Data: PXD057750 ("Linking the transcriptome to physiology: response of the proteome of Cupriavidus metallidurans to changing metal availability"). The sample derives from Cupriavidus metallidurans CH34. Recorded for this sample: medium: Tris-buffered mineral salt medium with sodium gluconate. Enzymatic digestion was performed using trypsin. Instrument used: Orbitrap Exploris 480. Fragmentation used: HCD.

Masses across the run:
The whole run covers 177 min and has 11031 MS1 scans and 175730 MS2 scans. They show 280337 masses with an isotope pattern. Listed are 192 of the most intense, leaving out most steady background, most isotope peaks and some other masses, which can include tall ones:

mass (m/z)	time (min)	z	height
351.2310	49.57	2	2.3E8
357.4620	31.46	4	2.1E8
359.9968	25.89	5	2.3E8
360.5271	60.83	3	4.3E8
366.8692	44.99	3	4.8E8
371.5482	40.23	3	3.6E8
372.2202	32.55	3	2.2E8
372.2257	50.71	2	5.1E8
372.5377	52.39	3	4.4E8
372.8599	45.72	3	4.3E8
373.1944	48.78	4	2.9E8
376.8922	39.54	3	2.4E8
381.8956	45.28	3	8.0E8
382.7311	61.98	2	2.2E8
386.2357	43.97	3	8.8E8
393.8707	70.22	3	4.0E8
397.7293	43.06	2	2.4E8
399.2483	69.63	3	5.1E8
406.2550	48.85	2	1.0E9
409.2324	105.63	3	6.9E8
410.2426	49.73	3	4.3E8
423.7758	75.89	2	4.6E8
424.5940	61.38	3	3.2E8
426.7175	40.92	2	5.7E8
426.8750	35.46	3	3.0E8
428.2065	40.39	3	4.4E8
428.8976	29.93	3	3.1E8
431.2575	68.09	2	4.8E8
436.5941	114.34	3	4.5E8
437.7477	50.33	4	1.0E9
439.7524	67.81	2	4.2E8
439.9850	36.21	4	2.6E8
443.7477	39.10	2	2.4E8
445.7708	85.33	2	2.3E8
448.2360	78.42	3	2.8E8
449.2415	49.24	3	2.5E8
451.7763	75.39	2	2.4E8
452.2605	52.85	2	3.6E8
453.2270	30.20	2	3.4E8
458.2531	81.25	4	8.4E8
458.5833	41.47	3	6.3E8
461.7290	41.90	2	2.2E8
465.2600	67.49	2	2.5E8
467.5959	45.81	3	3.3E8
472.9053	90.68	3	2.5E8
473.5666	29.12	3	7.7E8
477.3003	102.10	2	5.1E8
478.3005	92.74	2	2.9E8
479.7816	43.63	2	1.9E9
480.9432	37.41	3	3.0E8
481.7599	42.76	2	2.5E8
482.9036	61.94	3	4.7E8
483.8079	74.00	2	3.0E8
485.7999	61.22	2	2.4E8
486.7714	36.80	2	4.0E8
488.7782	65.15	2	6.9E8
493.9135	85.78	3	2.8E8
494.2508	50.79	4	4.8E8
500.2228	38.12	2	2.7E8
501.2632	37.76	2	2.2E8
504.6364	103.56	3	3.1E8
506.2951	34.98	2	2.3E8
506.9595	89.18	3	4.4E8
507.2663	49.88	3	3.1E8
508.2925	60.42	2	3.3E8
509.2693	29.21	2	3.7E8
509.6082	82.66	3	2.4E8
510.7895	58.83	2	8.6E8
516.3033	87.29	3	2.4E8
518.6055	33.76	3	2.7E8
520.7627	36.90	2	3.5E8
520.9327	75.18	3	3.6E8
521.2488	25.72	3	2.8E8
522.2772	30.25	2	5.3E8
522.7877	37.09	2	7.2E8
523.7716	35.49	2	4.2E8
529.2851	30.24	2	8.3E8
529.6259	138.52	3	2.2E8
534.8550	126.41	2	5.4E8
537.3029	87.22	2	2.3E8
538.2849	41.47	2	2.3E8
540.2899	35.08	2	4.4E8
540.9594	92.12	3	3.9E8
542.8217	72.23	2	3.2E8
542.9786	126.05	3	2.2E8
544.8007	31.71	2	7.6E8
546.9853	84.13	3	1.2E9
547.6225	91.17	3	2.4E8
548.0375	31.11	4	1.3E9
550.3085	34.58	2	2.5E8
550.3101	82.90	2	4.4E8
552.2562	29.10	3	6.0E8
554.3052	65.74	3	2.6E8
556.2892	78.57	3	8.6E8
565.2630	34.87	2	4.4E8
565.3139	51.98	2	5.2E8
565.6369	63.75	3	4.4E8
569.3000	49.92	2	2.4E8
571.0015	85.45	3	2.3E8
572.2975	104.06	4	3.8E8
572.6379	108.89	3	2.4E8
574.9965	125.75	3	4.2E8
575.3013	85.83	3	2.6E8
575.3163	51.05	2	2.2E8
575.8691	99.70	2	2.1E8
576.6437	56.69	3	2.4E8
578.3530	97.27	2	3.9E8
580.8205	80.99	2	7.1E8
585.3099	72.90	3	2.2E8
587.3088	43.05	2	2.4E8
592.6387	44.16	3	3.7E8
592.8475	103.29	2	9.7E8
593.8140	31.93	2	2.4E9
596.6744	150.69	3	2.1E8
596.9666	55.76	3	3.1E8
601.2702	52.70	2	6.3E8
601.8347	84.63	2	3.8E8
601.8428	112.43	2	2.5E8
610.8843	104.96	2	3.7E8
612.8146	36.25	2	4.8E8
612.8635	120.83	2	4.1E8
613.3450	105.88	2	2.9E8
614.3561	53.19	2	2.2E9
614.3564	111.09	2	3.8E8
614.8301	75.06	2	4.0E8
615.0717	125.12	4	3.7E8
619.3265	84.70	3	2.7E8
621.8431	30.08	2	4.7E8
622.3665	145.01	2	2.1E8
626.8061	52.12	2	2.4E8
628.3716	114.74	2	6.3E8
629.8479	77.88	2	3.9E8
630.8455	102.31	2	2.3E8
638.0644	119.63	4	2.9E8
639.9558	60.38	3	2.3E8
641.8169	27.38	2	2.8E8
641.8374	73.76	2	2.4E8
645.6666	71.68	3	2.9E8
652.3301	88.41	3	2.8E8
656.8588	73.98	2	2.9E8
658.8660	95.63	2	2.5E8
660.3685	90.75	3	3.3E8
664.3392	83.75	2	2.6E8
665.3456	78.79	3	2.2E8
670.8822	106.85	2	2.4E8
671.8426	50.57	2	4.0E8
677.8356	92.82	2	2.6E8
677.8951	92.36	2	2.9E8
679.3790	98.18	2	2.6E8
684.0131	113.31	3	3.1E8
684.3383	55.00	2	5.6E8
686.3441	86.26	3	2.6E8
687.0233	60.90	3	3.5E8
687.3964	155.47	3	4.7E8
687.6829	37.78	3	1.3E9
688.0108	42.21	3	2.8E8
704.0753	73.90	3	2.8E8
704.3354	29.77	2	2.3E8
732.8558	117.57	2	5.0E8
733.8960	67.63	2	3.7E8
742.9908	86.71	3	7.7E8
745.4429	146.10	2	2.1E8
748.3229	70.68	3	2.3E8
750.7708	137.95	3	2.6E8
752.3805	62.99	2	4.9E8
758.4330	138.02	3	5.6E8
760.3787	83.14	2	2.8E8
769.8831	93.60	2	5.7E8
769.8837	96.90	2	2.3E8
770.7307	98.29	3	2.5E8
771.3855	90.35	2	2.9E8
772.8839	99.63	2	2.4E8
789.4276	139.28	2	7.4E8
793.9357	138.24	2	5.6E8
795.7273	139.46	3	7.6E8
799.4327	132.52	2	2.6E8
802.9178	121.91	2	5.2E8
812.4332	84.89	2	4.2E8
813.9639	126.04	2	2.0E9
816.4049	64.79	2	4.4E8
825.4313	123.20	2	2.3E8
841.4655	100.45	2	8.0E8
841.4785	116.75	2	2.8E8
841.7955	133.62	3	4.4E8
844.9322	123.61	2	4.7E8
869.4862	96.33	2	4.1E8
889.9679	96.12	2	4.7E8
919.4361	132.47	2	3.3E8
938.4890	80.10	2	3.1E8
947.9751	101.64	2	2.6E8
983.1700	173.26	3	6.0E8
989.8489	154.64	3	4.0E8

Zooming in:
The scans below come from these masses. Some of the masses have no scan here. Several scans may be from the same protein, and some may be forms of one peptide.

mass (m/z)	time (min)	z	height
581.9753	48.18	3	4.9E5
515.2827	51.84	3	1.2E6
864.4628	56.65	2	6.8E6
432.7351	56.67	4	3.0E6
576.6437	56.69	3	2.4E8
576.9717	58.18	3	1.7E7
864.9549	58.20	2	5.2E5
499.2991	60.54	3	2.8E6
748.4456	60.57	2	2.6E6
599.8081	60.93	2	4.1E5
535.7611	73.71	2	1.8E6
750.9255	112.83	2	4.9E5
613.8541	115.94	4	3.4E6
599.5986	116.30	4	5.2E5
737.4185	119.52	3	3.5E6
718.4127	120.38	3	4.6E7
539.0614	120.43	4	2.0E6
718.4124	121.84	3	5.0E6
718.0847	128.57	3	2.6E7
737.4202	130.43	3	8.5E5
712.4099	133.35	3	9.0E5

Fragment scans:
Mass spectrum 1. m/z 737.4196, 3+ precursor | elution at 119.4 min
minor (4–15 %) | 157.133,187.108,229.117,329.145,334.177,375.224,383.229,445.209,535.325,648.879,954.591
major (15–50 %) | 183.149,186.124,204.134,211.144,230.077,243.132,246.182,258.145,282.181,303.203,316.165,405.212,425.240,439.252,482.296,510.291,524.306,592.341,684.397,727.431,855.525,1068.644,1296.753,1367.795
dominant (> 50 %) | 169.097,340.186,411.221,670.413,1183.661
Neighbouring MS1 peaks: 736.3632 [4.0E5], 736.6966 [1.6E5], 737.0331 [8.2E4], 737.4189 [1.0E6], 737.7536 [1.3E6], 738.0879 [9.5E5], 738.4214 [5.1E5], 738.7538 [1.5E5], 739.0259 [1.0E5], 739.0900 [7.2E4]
Best candidate: APIEVFSVAINNVK(+58.01)PVVEVK (confidence 70%)
Protein: Small ribosomal subunit protein uS7 (rpsG, Q1LI28), if the peptide is right
Ions assigned:
- b2, 169.10
- y10, 1183.66
- b4, 411.22
- y6, 670.41
- PIE internal, 340.19
- PI-28 internal, 183.15
- PI internal, 211.14
- VFS-18 internal, 316.17
- IE internal, 243.13
- y10(2+), 592.34
- PIEV internal, 439.25
- y2, 246.18
- y11, 1296.75
- b3, 282.18
- b5, 510.29
- a5, 482.30
- y12, 1367.80
- FSVA internal, 405.21
- PVVE internal, 425.24
- y12(2+), 684.40
- SVA internal, 258.15
- PVVEV internal, 524.31
- VFS internal, 334.18
- y11(2+), 648.88
- EV internal, 229.12
- a4, 383.23
- y3, 375.22
- SV internal, 187.11

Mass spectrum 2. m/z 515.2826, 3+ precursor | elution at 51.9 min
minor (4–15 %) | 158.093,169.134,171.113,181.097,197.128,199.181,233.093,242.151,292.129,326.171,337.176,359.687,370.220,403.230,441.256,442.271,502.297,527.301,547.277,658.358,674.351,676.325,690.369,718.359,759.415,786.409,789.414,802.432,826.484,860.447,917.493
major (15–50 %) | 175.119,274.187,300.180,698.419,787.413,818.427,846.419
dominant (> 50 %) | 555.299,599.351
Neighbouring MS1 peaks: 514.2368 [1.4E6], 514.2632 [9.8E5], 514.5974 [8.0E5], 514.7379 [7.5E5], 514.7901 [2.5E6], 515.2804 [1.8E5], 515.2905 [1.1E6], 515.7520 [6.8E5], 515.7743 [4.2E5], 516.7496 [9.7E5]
Best candidate: RVGGANYQVPVEVR (confidence 99%)
Protein: Small ribosomal subunit protein uS7 (rpsG, Q1LI28)
Ions assigned:
- y5, 599.35
- b6, 555.30
- b8, 846.42
- y1, 175.12
- y2, 274.19
- y5(2+), 300.18
- a8, 818.43
- y6, 698.42
- b7, 718.36
- b5, 441.26
- a7, 690.37
- VP internal, 197.13
- VP-28 internal, 169.13
- y4, 502.30
- a6, 527.30
- b4, 370.22
- y3, 403.23
- PVE internal, 326.17
- b7(2+), 359.69
- y1-17, 158.09
- YQ internal, 292.13
- y7, 826.48

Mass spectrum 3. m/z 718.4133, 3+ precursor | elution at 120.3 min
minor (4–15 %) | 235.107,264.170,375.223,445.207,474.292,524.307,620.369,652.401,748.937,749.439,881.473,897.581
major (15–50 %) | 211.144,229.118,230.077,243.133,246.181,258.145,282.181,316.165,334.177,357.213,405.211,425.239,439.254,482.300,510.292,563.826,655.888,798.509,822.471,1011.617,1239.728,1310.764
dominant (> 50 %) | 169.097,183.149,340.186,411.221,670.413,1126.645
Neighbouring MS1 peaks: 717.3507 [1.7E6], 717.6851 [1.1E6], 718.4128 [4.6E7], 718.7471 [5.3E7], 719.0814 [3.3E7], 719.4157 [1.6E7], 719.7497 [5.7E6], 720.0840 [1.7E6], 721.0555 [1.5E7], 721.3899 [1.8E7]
Best candidate: APIEVFSVAIN(+0.98)NVKPVVEVK (confidence 95%); else APIEVFSVAINN(+0.98)VKPVVEVK (confidence 5%)
Positional isomers that this scan does not fully resolve.
Protein: Small ribosomal subunit protein uS7 (rpsG, Q1LI28)
Ions assigned (top candidate):
- y6, 670.41
- b2, 169.10
- y10, 1126.65
- PI-28 internal, 183.15
- b4, 411.22
- PIE internal, 340.19
- y2, 246.18
- y12, 1310.76
- y11, 1239.73
- PI internal, 211.14
- VFS-18 internal, 316.17
- PIEV internal, 439.25
- y7, 798.51
- IE internal, 243.13
- PVVE internal, 425.24
- b3, 282.18
- SVA internal, 258.15
- EV internal, 229.12
- y9, 1011.62
- y10(2+), 563.83
- b5, 510.29
- FSVA internal, 405.21
- y12(2+), 655.89
- VFS internal, 334.18
- a5, 482.30
- N(+0.98)N internal, 230.08
- y3-18, 357.21
- y15(2+), 822.47
- y6-18, 652.40
- y14(2+) isotope, 749.44
- y14(2+), 748.94
- y11(2+), 620.37
- y4, 474.29
- b3-18, 264.17
- y8, 897.58
- FS internal, 235.11
- PVVEV internal, 524.31
- y3, 375.22

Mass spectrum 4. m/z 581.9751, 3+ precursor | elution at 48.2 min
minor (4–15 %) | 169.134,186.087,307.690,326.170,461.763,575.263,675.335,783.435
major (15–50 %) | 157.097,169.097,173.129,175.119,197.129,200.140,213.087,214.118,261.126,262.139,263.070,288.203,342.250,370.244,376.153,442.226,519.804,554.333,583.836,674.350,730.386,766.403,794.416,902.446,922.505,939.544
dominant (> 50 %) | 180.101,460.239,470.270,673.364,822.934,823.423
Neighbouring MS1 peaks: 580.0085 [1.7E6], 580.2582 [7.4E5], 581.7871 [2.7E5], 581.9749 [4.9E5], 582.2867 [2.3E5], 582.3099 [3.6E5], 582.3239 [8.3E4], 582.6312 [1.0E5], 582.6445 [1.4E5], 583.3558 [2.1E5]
Best candidate: no reliable match

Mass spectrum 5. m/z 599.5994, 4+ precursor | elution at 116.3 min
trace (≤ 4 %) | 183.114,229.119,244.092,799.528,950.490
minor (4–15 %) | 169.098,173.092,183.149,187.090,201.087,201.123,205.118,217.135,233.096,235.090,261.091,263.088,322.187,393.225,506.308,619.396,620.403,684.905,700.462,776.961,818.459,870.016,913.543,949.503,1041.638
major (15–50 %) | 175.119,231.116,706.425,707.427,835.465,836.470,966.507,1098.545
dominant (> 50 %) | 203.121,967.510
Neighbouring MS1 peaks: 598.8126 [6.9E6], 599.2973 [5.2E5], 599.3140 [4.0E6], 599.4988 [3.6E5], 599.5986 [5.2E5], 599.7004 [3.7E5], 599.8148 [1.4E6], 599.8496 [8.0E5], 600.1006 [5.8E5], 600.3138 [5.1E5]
Compared with scan 3, the neutral mass is about 242.15 Da heavier. The peaks in common include that scan's b2. Moved by the same mass, divided by the ion's charge: that scan's y10(2+) to 684.91 (y12(2+) here), y12(2+) to 776.96 (y14(2+) here), y14(2+) to 870.02 (y16(2+) here).
Best candidate: APIEVFSVAINNVKPVVEVKSR (confidence 90%)
Protein: Small ribosomal subunit protein uS7 (rpsG, Q1LI28)
Ions assigned:
- y1, 175.12
- y8, 913.54
- b2, 169.10
- y9, 1041.64
- y12(2+), 684.91
- y14(2+), 776.96
- y16(2+), 870.02
Probably mixed in: VMMESLLAFR (2+), giving b2 231.12, y2 322.19, y3 393.23, y4 506.31, y5 619.40, y6 706.43, y7 835.47, y8 966.51

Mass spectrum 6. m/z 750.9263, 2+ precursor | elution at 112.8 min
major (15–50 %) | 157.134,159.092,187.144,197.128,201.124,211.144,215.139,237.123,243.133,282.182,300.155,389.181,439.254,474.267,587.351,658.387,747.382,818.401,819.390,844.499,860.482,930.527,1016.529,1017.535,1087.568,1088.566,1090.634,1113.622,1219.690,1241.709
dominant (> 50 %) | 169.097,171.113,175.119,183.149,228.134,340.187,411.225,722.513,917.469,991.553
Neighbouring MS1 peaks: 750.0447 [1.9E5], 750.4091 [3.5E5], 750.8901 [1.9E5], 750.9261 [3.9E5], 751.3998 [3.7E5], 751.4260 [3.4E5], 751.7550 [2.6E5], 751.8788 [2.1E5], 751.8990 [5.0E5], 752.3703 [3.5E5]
Relative to scan 3, the neutral mass is about 652.38 Da lighter. Recurring here: scan 3's b2, b3 and b4. Shifted by that mass: scan 3's y10 to 474.27 (y4 here), y11 to 587.35 (y5 here), y12 to 658.39 (y6 here).
Best candidate: APIEVFSVAINNVK (confidence 99%)
Protein: Small ribosomal subunit protein uS7 (rpsG, Q1LI28)
Ions assigned:
- b2, 169.10
- b4, 411.23
- PIE internal, 340.19
- y9, 991.55
- y4, 474.27
- b3, 282.18
- y6, 658.39
- y11, 1219.69
- y5, 587.35
- y8, 844.50
- y10, 1090.63
- PIEV internal, 439.25

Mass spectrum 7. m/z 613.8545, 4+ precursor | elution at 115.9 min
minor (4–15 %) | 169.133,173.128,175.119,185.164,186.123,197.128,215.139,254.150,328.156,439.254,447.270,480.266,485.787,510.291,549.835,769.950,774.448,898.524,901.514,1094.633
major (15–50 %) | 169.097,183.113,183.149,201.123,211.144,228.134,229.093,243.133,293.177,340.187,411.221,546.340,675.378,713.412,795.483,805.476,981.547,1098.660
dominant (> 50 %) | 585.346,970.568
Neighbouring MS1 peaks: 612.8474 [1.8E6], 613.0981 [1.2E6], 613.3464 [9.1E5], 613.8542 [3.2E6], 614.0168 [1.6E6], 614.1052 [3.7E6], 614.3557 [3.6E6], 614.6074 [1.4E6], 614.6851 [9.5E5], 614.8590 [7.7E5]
Compared with scan 5, the neutral mass is about 57.02 Da heavier. Shared peaks include that scan's b2 and y1. Shifted by that mass, divided by the ion's charge: that scan's y8 to 970.57, y9 to 1098.66, y12(2+) to 713.41, y14(2+) to 805.48, y16(2+) to 898.52.
Best candidate: APIEVFSVAINNVKPVVEVK(+57.02)SR (confidence 70%)
Protein: Small ribosomal subunit protein uS7 (rpsG, Q1LI28), if the peptide is right
Ions assigned:
- y8, 970.57
- PI-28 internal, 183.15
- b2, 169.10
- y5, 675.38
- y9, 1098.66
- y14(2+), 805.48
- NN internal, 229.09
- y12(2+), 713.41
- IN internal, 228.13
- IE internal, 243.13
- y4, 546.34
- PI internal, 211.14
- PIE internal, 340.19
- b4, 411.22
- y3, 447.27
- PIEV internal, 439.25
- y6, 774.45
- y1, 175.12
- y16(2+), 898.52
- y9(2+), 549.84
- IE-28 internal, 215.14
- PV internal, 197.13
- b5, 510.29
- PV-28 internal, 169.13
- y13(2+), 769.95
- y8(2+), 485.79

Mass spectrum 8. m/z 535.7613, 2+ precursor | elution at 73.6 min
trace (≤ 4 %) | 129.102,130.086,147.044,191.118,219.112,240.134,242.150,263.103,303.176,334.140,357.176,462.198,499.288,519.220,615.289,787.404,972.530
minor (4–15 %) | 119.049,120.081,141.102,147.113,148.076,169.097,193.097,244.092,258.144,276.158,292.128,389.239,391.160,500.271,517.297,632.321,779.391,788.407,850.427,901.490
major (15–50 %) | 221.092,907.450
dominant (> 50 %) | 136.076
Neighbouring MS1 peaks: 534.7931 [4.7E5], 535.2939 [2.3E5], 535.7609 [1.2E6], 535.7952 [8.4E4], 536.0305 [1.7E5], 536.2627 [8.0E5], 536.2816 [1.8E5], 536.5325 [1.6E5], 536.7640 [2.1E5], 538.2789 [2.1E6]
Best candidate: YGAFDQIEK (confidence 99%)
Protein: Small ribosomal subunit protein uS7 (rpsG, Q1LI28)
Ions assigned:
- Imm-Y, 136.08
- b2, 221.09
- y8, 907.45
- Imm-F, 120.08
- a2, 193.10
- y5, 632.32
- FDQ internal, 391.16
- y6, 779.39
- y7, 850.43
- y1, 147.11
- DQ internal, 244.09
- y3, 389.24
- y2-18, 258.14
- b3, 292.13
- y2, 276.16
- y4-17, 500.27
- y4, 517.30
- y1-18, 129.10
- y1-17, 130.09
- FD internal, 263.10
- AF-28 internal, 191.12
- AFDQ internal, 462.20
- AF internal, 219.11
- QI internal, 242.15
- DQI internal, 357.18
- y4-18, 499.29
- AFD internal, 334.14

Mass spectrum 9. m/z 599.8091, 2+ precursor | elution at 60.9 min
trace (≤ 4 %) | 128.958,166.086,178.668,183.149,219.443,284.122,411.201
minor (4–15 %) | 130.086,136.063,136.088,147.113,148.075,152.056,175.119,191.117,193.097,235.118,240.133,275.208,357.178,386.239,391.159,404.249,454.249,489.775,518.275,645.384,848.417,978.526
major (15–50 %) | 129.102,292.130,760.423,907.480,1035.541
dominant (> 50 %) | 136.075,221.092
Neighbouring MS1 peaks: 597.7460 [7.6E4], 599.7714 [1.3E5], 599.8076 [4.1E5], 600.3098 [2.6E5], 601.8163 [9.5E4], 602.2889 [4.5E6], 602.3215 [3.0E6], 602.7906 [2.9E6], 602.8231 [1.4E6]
Compared with scan 8, this peptide measures about 128.10 Da heavier. The peaks in common include that scan's b2, b3 and y1. Moved by the same mass: scan 8's y2 to 404.25 (y3 here), y4 to 645.38 (y5 here), y5 to 760.42 (y6 here), y6 to 907.48 (y7 here), y7 to 978.53 (y8 here).
Best candidate: YGAFDQIEKK (confidence 99%)
Protein: Small ribosomal subunit protein uS7 (rpsG, Q1LI28)
Ions assigned:
- Imm-Y, 136.08
- b2, 221.09
- y1-18, 129.10
- y9, 1035.54
- y6, 760.42
- y7, 907.48
- b3, 292.13
- y1, 147.11
- y8, 978.53
- y2, 275.21
- FDQ internal, 391.16
- a2, 193.10
- y9(2+), 518.28
- y3, 404.25
- y3-18, 386.24
- y7(2+), 454.25
- y5, 645.38
- y8(2+), 489.78
- y1-17, 130.09
- DQI internal, 357.18

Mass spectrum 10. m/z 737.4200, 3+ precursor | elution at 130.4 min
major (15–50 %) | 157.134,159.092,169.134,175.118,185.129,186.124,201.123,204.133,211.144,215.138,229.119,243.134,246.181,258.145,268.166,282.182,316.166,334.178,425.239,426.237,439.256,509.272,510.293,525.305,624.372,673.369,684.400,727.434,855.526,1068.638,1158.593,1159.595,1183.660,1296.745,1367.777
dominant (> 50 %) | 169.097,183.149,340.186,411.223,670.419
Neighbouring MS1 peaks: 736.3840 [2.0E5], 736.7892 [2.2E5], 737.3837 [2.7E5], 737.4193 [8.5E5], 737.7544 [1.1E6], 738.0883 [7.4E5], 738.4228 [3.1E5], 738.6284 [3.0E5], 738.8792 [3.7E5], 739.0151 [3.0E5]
Best candidate: APIEVFSVAINNVK(+58.01)PVVEVK (confidence 35%)
Protein: Small ribosomal subunit protein uS7 (rpsG, Q1LI28), if the peptide is right
Ions assigned:
- b2, 169.10
- y6, 670.42
- PIE internal, 340.19
- b4, 411.22
- y10, 1183.66
- y12, 1367.78
- b3, 282.18
- y2, 246.18
- y11, 1296.75
- VFS-18 internal, 316.17
- b5, 510.29
- SVA internal, 258.15
- PIEV internal, 439.26
- y12(2+), 684.40
- VFS internal, 334.18
- PVVE internal, 425.24

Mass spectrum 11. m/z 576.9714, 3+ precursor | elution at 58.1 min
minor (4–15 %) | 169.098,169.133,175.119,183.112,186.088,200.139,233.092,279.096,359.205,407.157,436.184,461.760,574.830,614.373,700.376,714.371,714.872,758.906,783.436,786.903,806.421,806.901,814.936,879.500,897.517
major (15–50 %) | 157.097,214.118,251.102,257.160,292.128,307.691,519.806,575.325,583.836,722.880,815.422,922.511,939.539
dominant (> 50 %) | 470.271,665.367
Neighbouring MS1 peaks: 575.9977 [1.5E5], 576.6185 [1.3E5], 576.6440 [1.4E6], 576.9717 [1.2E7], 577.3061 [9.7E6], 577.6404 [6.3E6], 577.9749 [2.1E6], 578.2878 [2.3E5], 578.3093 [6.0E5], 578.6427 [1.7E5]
Best candidate: VGGAN(+0.98)YQVPVEVRPSR (confidence 99%)
Protein: Small ribosomal subunit protein uS7 (rpsG, Q1LI28)
Ions assigned:
- y8(2+), 470.27
- y11(2+), 665.37
- y12(2+), 722.88
- y10(2+), 583.84
- b3, 214.12
- y9(2+), 519.81
- y8, 939.54
- y15(2+), 815.42
- y8-17, 922.51
- b2, 157.10
- N(+0.98)Y-28 internal, 251.10
- y10-17(2+), 575.33
- YQ internal, 292.13
- y5(2+), 307.69
- N(+0.98)YQ internal, 407.16
- y3, 359.21
- y5, 614.37
- y14(2+), 786.90
- y10-18(2+), 574.83
- y1, 175.12
- y8-17(2+), 461.76
- y12-17(2+) isotope, 714.87
- y12-17(2+), 714.37
- GGA internal, 186.09
- y15-18(2+), 806.42
- N(+0.98)Y internal, 279.10
- y15-17(2+), 806.90

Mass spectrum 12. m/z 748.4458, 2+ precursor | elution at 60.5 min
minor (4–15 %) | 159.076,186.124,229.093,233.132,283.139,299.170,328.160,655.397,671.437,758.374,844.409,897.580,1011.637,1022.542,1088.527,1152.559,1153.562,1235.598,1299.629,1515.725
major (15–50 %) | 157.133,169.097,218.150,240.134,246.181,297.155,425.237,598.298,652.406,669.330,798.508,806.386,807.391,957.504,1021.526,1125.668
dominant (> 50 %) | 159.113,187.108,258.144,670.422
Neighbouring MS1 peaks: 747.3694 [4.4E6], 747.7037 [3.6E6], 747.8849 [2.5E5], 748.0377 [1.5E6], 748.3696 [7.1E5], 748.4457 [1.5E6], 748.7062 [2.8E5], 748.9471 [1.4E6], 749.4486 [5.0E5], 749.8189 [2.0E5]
Compared with scan 3, the neutral mass is about 657.34 Da lighter. Recurring here: scan 3's y2, y6, y7, y8 and y9.
Best candidate: SVAINNVKPVVEVK (confidence 99%)
Protein: Small ribosomal subunit protein uS7 (rpsG, Q1LI28)
Ions assigned:
- b3, 258.14
- b2, 187.11
- y6, 670.42
- a2, 159.11
- y2, 246.18
- b2-18, 169.10
- y10, 1125.67
- y7, 798.51
- b3-18, 240.13
- y6-18, 652.41
- PVVE internal, 425.24
- NNV internal, 328.16
- y9, 1011.64
- AIN internal, 299.17
- y8, 897.58
- y12(2+), 655.40
- NN internal, 229.09

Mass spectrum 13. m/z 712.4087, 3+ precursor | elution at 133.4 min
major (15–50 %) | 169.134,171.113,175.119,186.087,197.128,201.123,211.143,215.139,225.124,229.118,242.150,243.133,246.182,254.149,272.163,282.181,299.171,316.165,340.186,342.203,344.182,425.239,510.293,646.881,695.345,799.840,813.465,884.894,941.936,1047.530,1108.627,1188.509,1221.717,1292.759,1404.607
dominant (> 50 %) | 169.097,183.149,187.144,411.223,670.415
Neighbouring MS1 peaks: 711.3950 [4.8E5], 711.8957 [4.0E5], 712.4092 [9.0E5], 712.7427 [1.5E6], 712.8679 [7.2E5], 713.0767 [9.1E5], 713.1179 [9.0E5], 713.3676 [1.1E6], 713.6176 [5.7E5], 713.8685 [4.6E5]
Best candidate: APIEVFSVAIN(-17.03)NVKPVVEVK (confidence 20%); else APIEVFSVAINN(-17.03)VKPVVEVK (confidence 20%)
Positional isomers that this scan does not fully resolve.
Protein: Small ribosomal subunit protein uS7 (rpsG, Q1LI28), if the peptide is right
Ions assigned (top candidate):
- b2, 169.10
- y6, 670.42
- b4, 411.22
- y2, 246.18
- y12, 1292.76
- PIE internal, 340.19
- y11, 1221.72
- y15(2+), 813.47
- y10, 1108.63
- b3, 282.18
- y12(2+), 646.88
- IEV internal, 342.20
- b5, 510.29
- PVVE internal, 425.24

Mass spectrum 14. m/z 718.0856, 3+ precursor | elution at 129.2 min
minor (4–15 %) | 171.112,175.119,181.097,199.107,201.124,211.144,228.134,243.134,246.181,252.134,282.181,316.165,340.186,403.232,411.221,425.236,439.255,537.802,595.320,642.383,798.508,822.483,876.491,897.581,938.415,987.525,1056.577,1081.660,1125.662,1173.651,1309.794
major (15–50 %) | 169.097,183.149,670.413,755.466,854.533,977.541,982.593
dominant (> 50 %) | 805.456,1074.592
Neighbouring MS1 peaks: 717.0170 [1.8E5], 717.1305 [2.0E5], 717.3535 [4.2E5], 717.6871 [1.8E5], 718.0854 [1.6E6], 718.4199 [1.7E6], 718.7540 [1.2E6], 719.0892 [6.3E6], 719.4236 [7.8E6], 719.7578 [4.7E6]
Against scan 3, the neutral mass is about 0.98 Da lighter. Shared peaks include that scan's b2, b3, b4, y2, y6, y7 and y8. Shifted by that mass: that scan's y10 to 1125.66, y12 to 1309.79.
Best candidate: APIEVFSVAINNVKPVVEVK (confidence 90%)
Protein: Small ribosomal subunit protein uS7 (rpsG, Q1LI28)
Ions assigned:
- b2, 169.10
- y6, 670.41
- b4, 411.22
- y2, 246.18
- y10, 1125.66
- y7, 798.51
- y12, 1309.79
- b3, 282.18
- y8, 897.58

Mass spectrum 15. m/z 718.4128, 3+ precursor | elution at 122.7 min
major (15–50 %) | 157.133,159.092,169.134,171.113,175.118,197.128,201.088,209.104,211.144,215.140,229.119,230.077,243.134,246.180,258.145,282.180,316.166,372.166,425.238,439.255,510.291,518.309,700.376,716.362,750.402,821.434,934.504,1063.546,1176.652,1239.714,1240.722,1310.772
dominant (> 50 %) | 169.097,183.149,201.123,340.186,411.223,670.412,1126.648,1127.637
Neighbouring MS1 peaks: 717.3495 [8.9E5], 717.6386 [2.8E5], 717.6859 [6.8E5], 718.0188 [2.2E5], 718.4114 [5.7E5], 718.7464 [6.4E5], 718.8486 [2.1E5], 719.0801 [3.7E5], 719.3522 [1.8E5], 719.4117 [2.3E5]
Best candidate: APIEVFSVAINN(+0.98)VKPVVEVK (confidence 45%); else APIEVFSVAIN(+0.98)NVKPVVEVK (confidence 45%)
Positional isomers that this scan does not fully resolve.
Protein: Small ribosomal subunit protein uS7 (rpsG, Q1LI28)
Ions assigned (top candidate):
- y6, 670.41
- b2, 169.10
- b4, 411.22
- PIE internal, 340.19
- y10, 1126.65
- y2, 246.18
- SVA internal, 258.15
- b5, 510.29
- y11 isotope, 1240.72
- PIEV internal, 439.26
- b3, 282.18
- PVVE internal, 425.24
- y11, 1239.71
- y12, 1310.77

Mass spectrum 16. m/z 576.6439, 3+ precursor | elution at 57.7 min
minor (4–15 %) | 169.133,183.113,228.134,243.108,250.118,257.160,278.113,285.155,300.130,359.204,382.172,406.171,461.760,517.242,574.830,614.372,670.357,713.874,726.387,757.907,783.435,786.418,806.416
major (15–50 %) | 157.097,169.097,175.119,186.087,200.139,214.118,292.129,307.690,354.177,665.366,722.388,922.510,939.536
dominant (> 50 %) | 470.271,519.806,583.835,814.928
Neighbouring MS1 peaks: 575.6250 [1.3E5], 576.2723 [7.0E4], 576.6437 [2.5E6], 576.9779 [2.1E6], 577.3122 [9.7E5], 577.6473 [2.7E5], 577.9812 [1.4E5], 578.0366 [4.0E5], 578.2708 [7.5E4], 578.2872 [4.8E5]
Relative to scan 11, this peptide measures about 0.98 Da lighter. The peaks in common include that scan's y3, y5, y5(2+), y8, y8(2+), y9(2+), y10(2+) and y11(2+). Moved by the same mass, divided by the ion's charge: scan 11's y12(2+) to 722.39, y14(2+) to 786.42, y15(2+) to 814.93.
Best candidate: VGGANYQVPVEVRPSR (confidence 99%)
Protein: Small ribosomal subunit protein uS7 (rpsG, Q1LI28)
Ions assigned:
- y8(2+), 470.27
- y9(2+), 519.81
- y15(2+), 814.93
- y10(2+), 583.84
- y11(2+), 665.37
- y8, 939.54
- b3, 214.12
- y12(2+), 722.39
- y8-17, 922.51
- b2, 157.10
- y5(2+), 307.69
- YQ internal, 292.13
- y1, 175.12
- AN internal, 186.09
- QV-28 internal, 200.14
- NYQ internal, 406.17
- y14(2+), 786.42
- a4, 257.16
- b5-17, 382.17
- y3, 359.20
- y8-17(2+), 461.76
- NY-28 internal, 250.12
- y15-17(2+), 806.42
- y5, 614.37
- y10-18(2+), 574.83
- GGAN internal, 300.13
- y12-17(2+), 713.87
- NY internal, 278.11
- GAN internal, 243.11
- y6-17, 726.39
- QV internal, 228.13
- b4, 285.16
- y13(2+), 757.91

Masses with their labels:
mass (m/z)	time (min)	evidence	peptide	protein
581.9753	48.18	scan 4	unassigned	-
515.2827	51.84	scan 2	RVGGANYQVPVEVR	rpsG
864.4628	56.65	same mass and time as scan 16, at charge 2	VGGANYQVPVEVRPSR	rpsG
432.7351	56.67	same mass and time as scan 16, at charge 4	VGGANYQVPVEVRPSR	rpsG
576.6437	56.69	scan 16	VGGANYQVPVEVRPSR	rpsG
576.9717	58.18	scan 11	VGGAN(+0.98)YQVPVEVRPSR	rpsG
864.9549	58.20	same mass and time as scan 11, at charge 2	VGGAN(+0.98)YQVPVEVRPSR	rpsG
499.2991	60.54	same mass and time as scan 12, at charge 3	SVAINNVKPVVEVK	rpsG
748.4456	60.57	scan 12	SVAINNVKPVVEVK	rpsG
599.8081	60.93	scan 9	YGAFDQIEKK	rpsG
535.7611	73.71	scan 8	YGAFDQIEK	rpsG
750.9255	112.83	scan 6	APIEVFSVAINNVK	rpsG
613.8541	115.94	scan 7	APIEVFSVAINNVKPVVEVK(+57.02)SR (uncertain)	rpsG, if the peptide is right
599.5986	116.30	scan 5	APIEVFSVAINNVKPVVEVKSR	rpsG
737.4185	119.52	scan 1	APIEVFSVAINNVK(+58.01)PVVEVK (uncertain)	rpsG, if the peptide is right
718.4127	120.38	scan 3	APIEVFSVAIN(+0.98)NVKPVVEVK (site uncertain)	rpsG
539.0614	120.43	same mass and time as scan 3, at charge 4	APIEVFSVAIN(+0.98)NVKPVVEVK (site uncertain)	rpsG
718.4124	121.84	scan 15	APIEVFSVAINN(+0.98)VKPVVEVK (site uncertain)	rpsG
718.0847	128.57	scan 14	APIEVFSVAINNVKPVVEVK	rpsG
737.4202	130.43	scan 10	APIEVFSVAINNVK(+58.01)PVVEVK (only a guess)	rpsG, if the peptide is right
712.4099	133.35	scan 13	APIEVFSVAIN(-17.03)NVKPVVEVK (only a guess)	rpsG, if the peptide is right

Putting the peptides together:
- Scans 2, 3, 5, 6, 8, 9, 11, 12, 14, 15 and 16: 8 peptides of Small ribosomal subunit protein uS7 (rpsG, Q1LI28). These scans cover residues 44-53 and 57-95 of its 156 residues. Scans 1, 7, 10 and 13 may belong here too.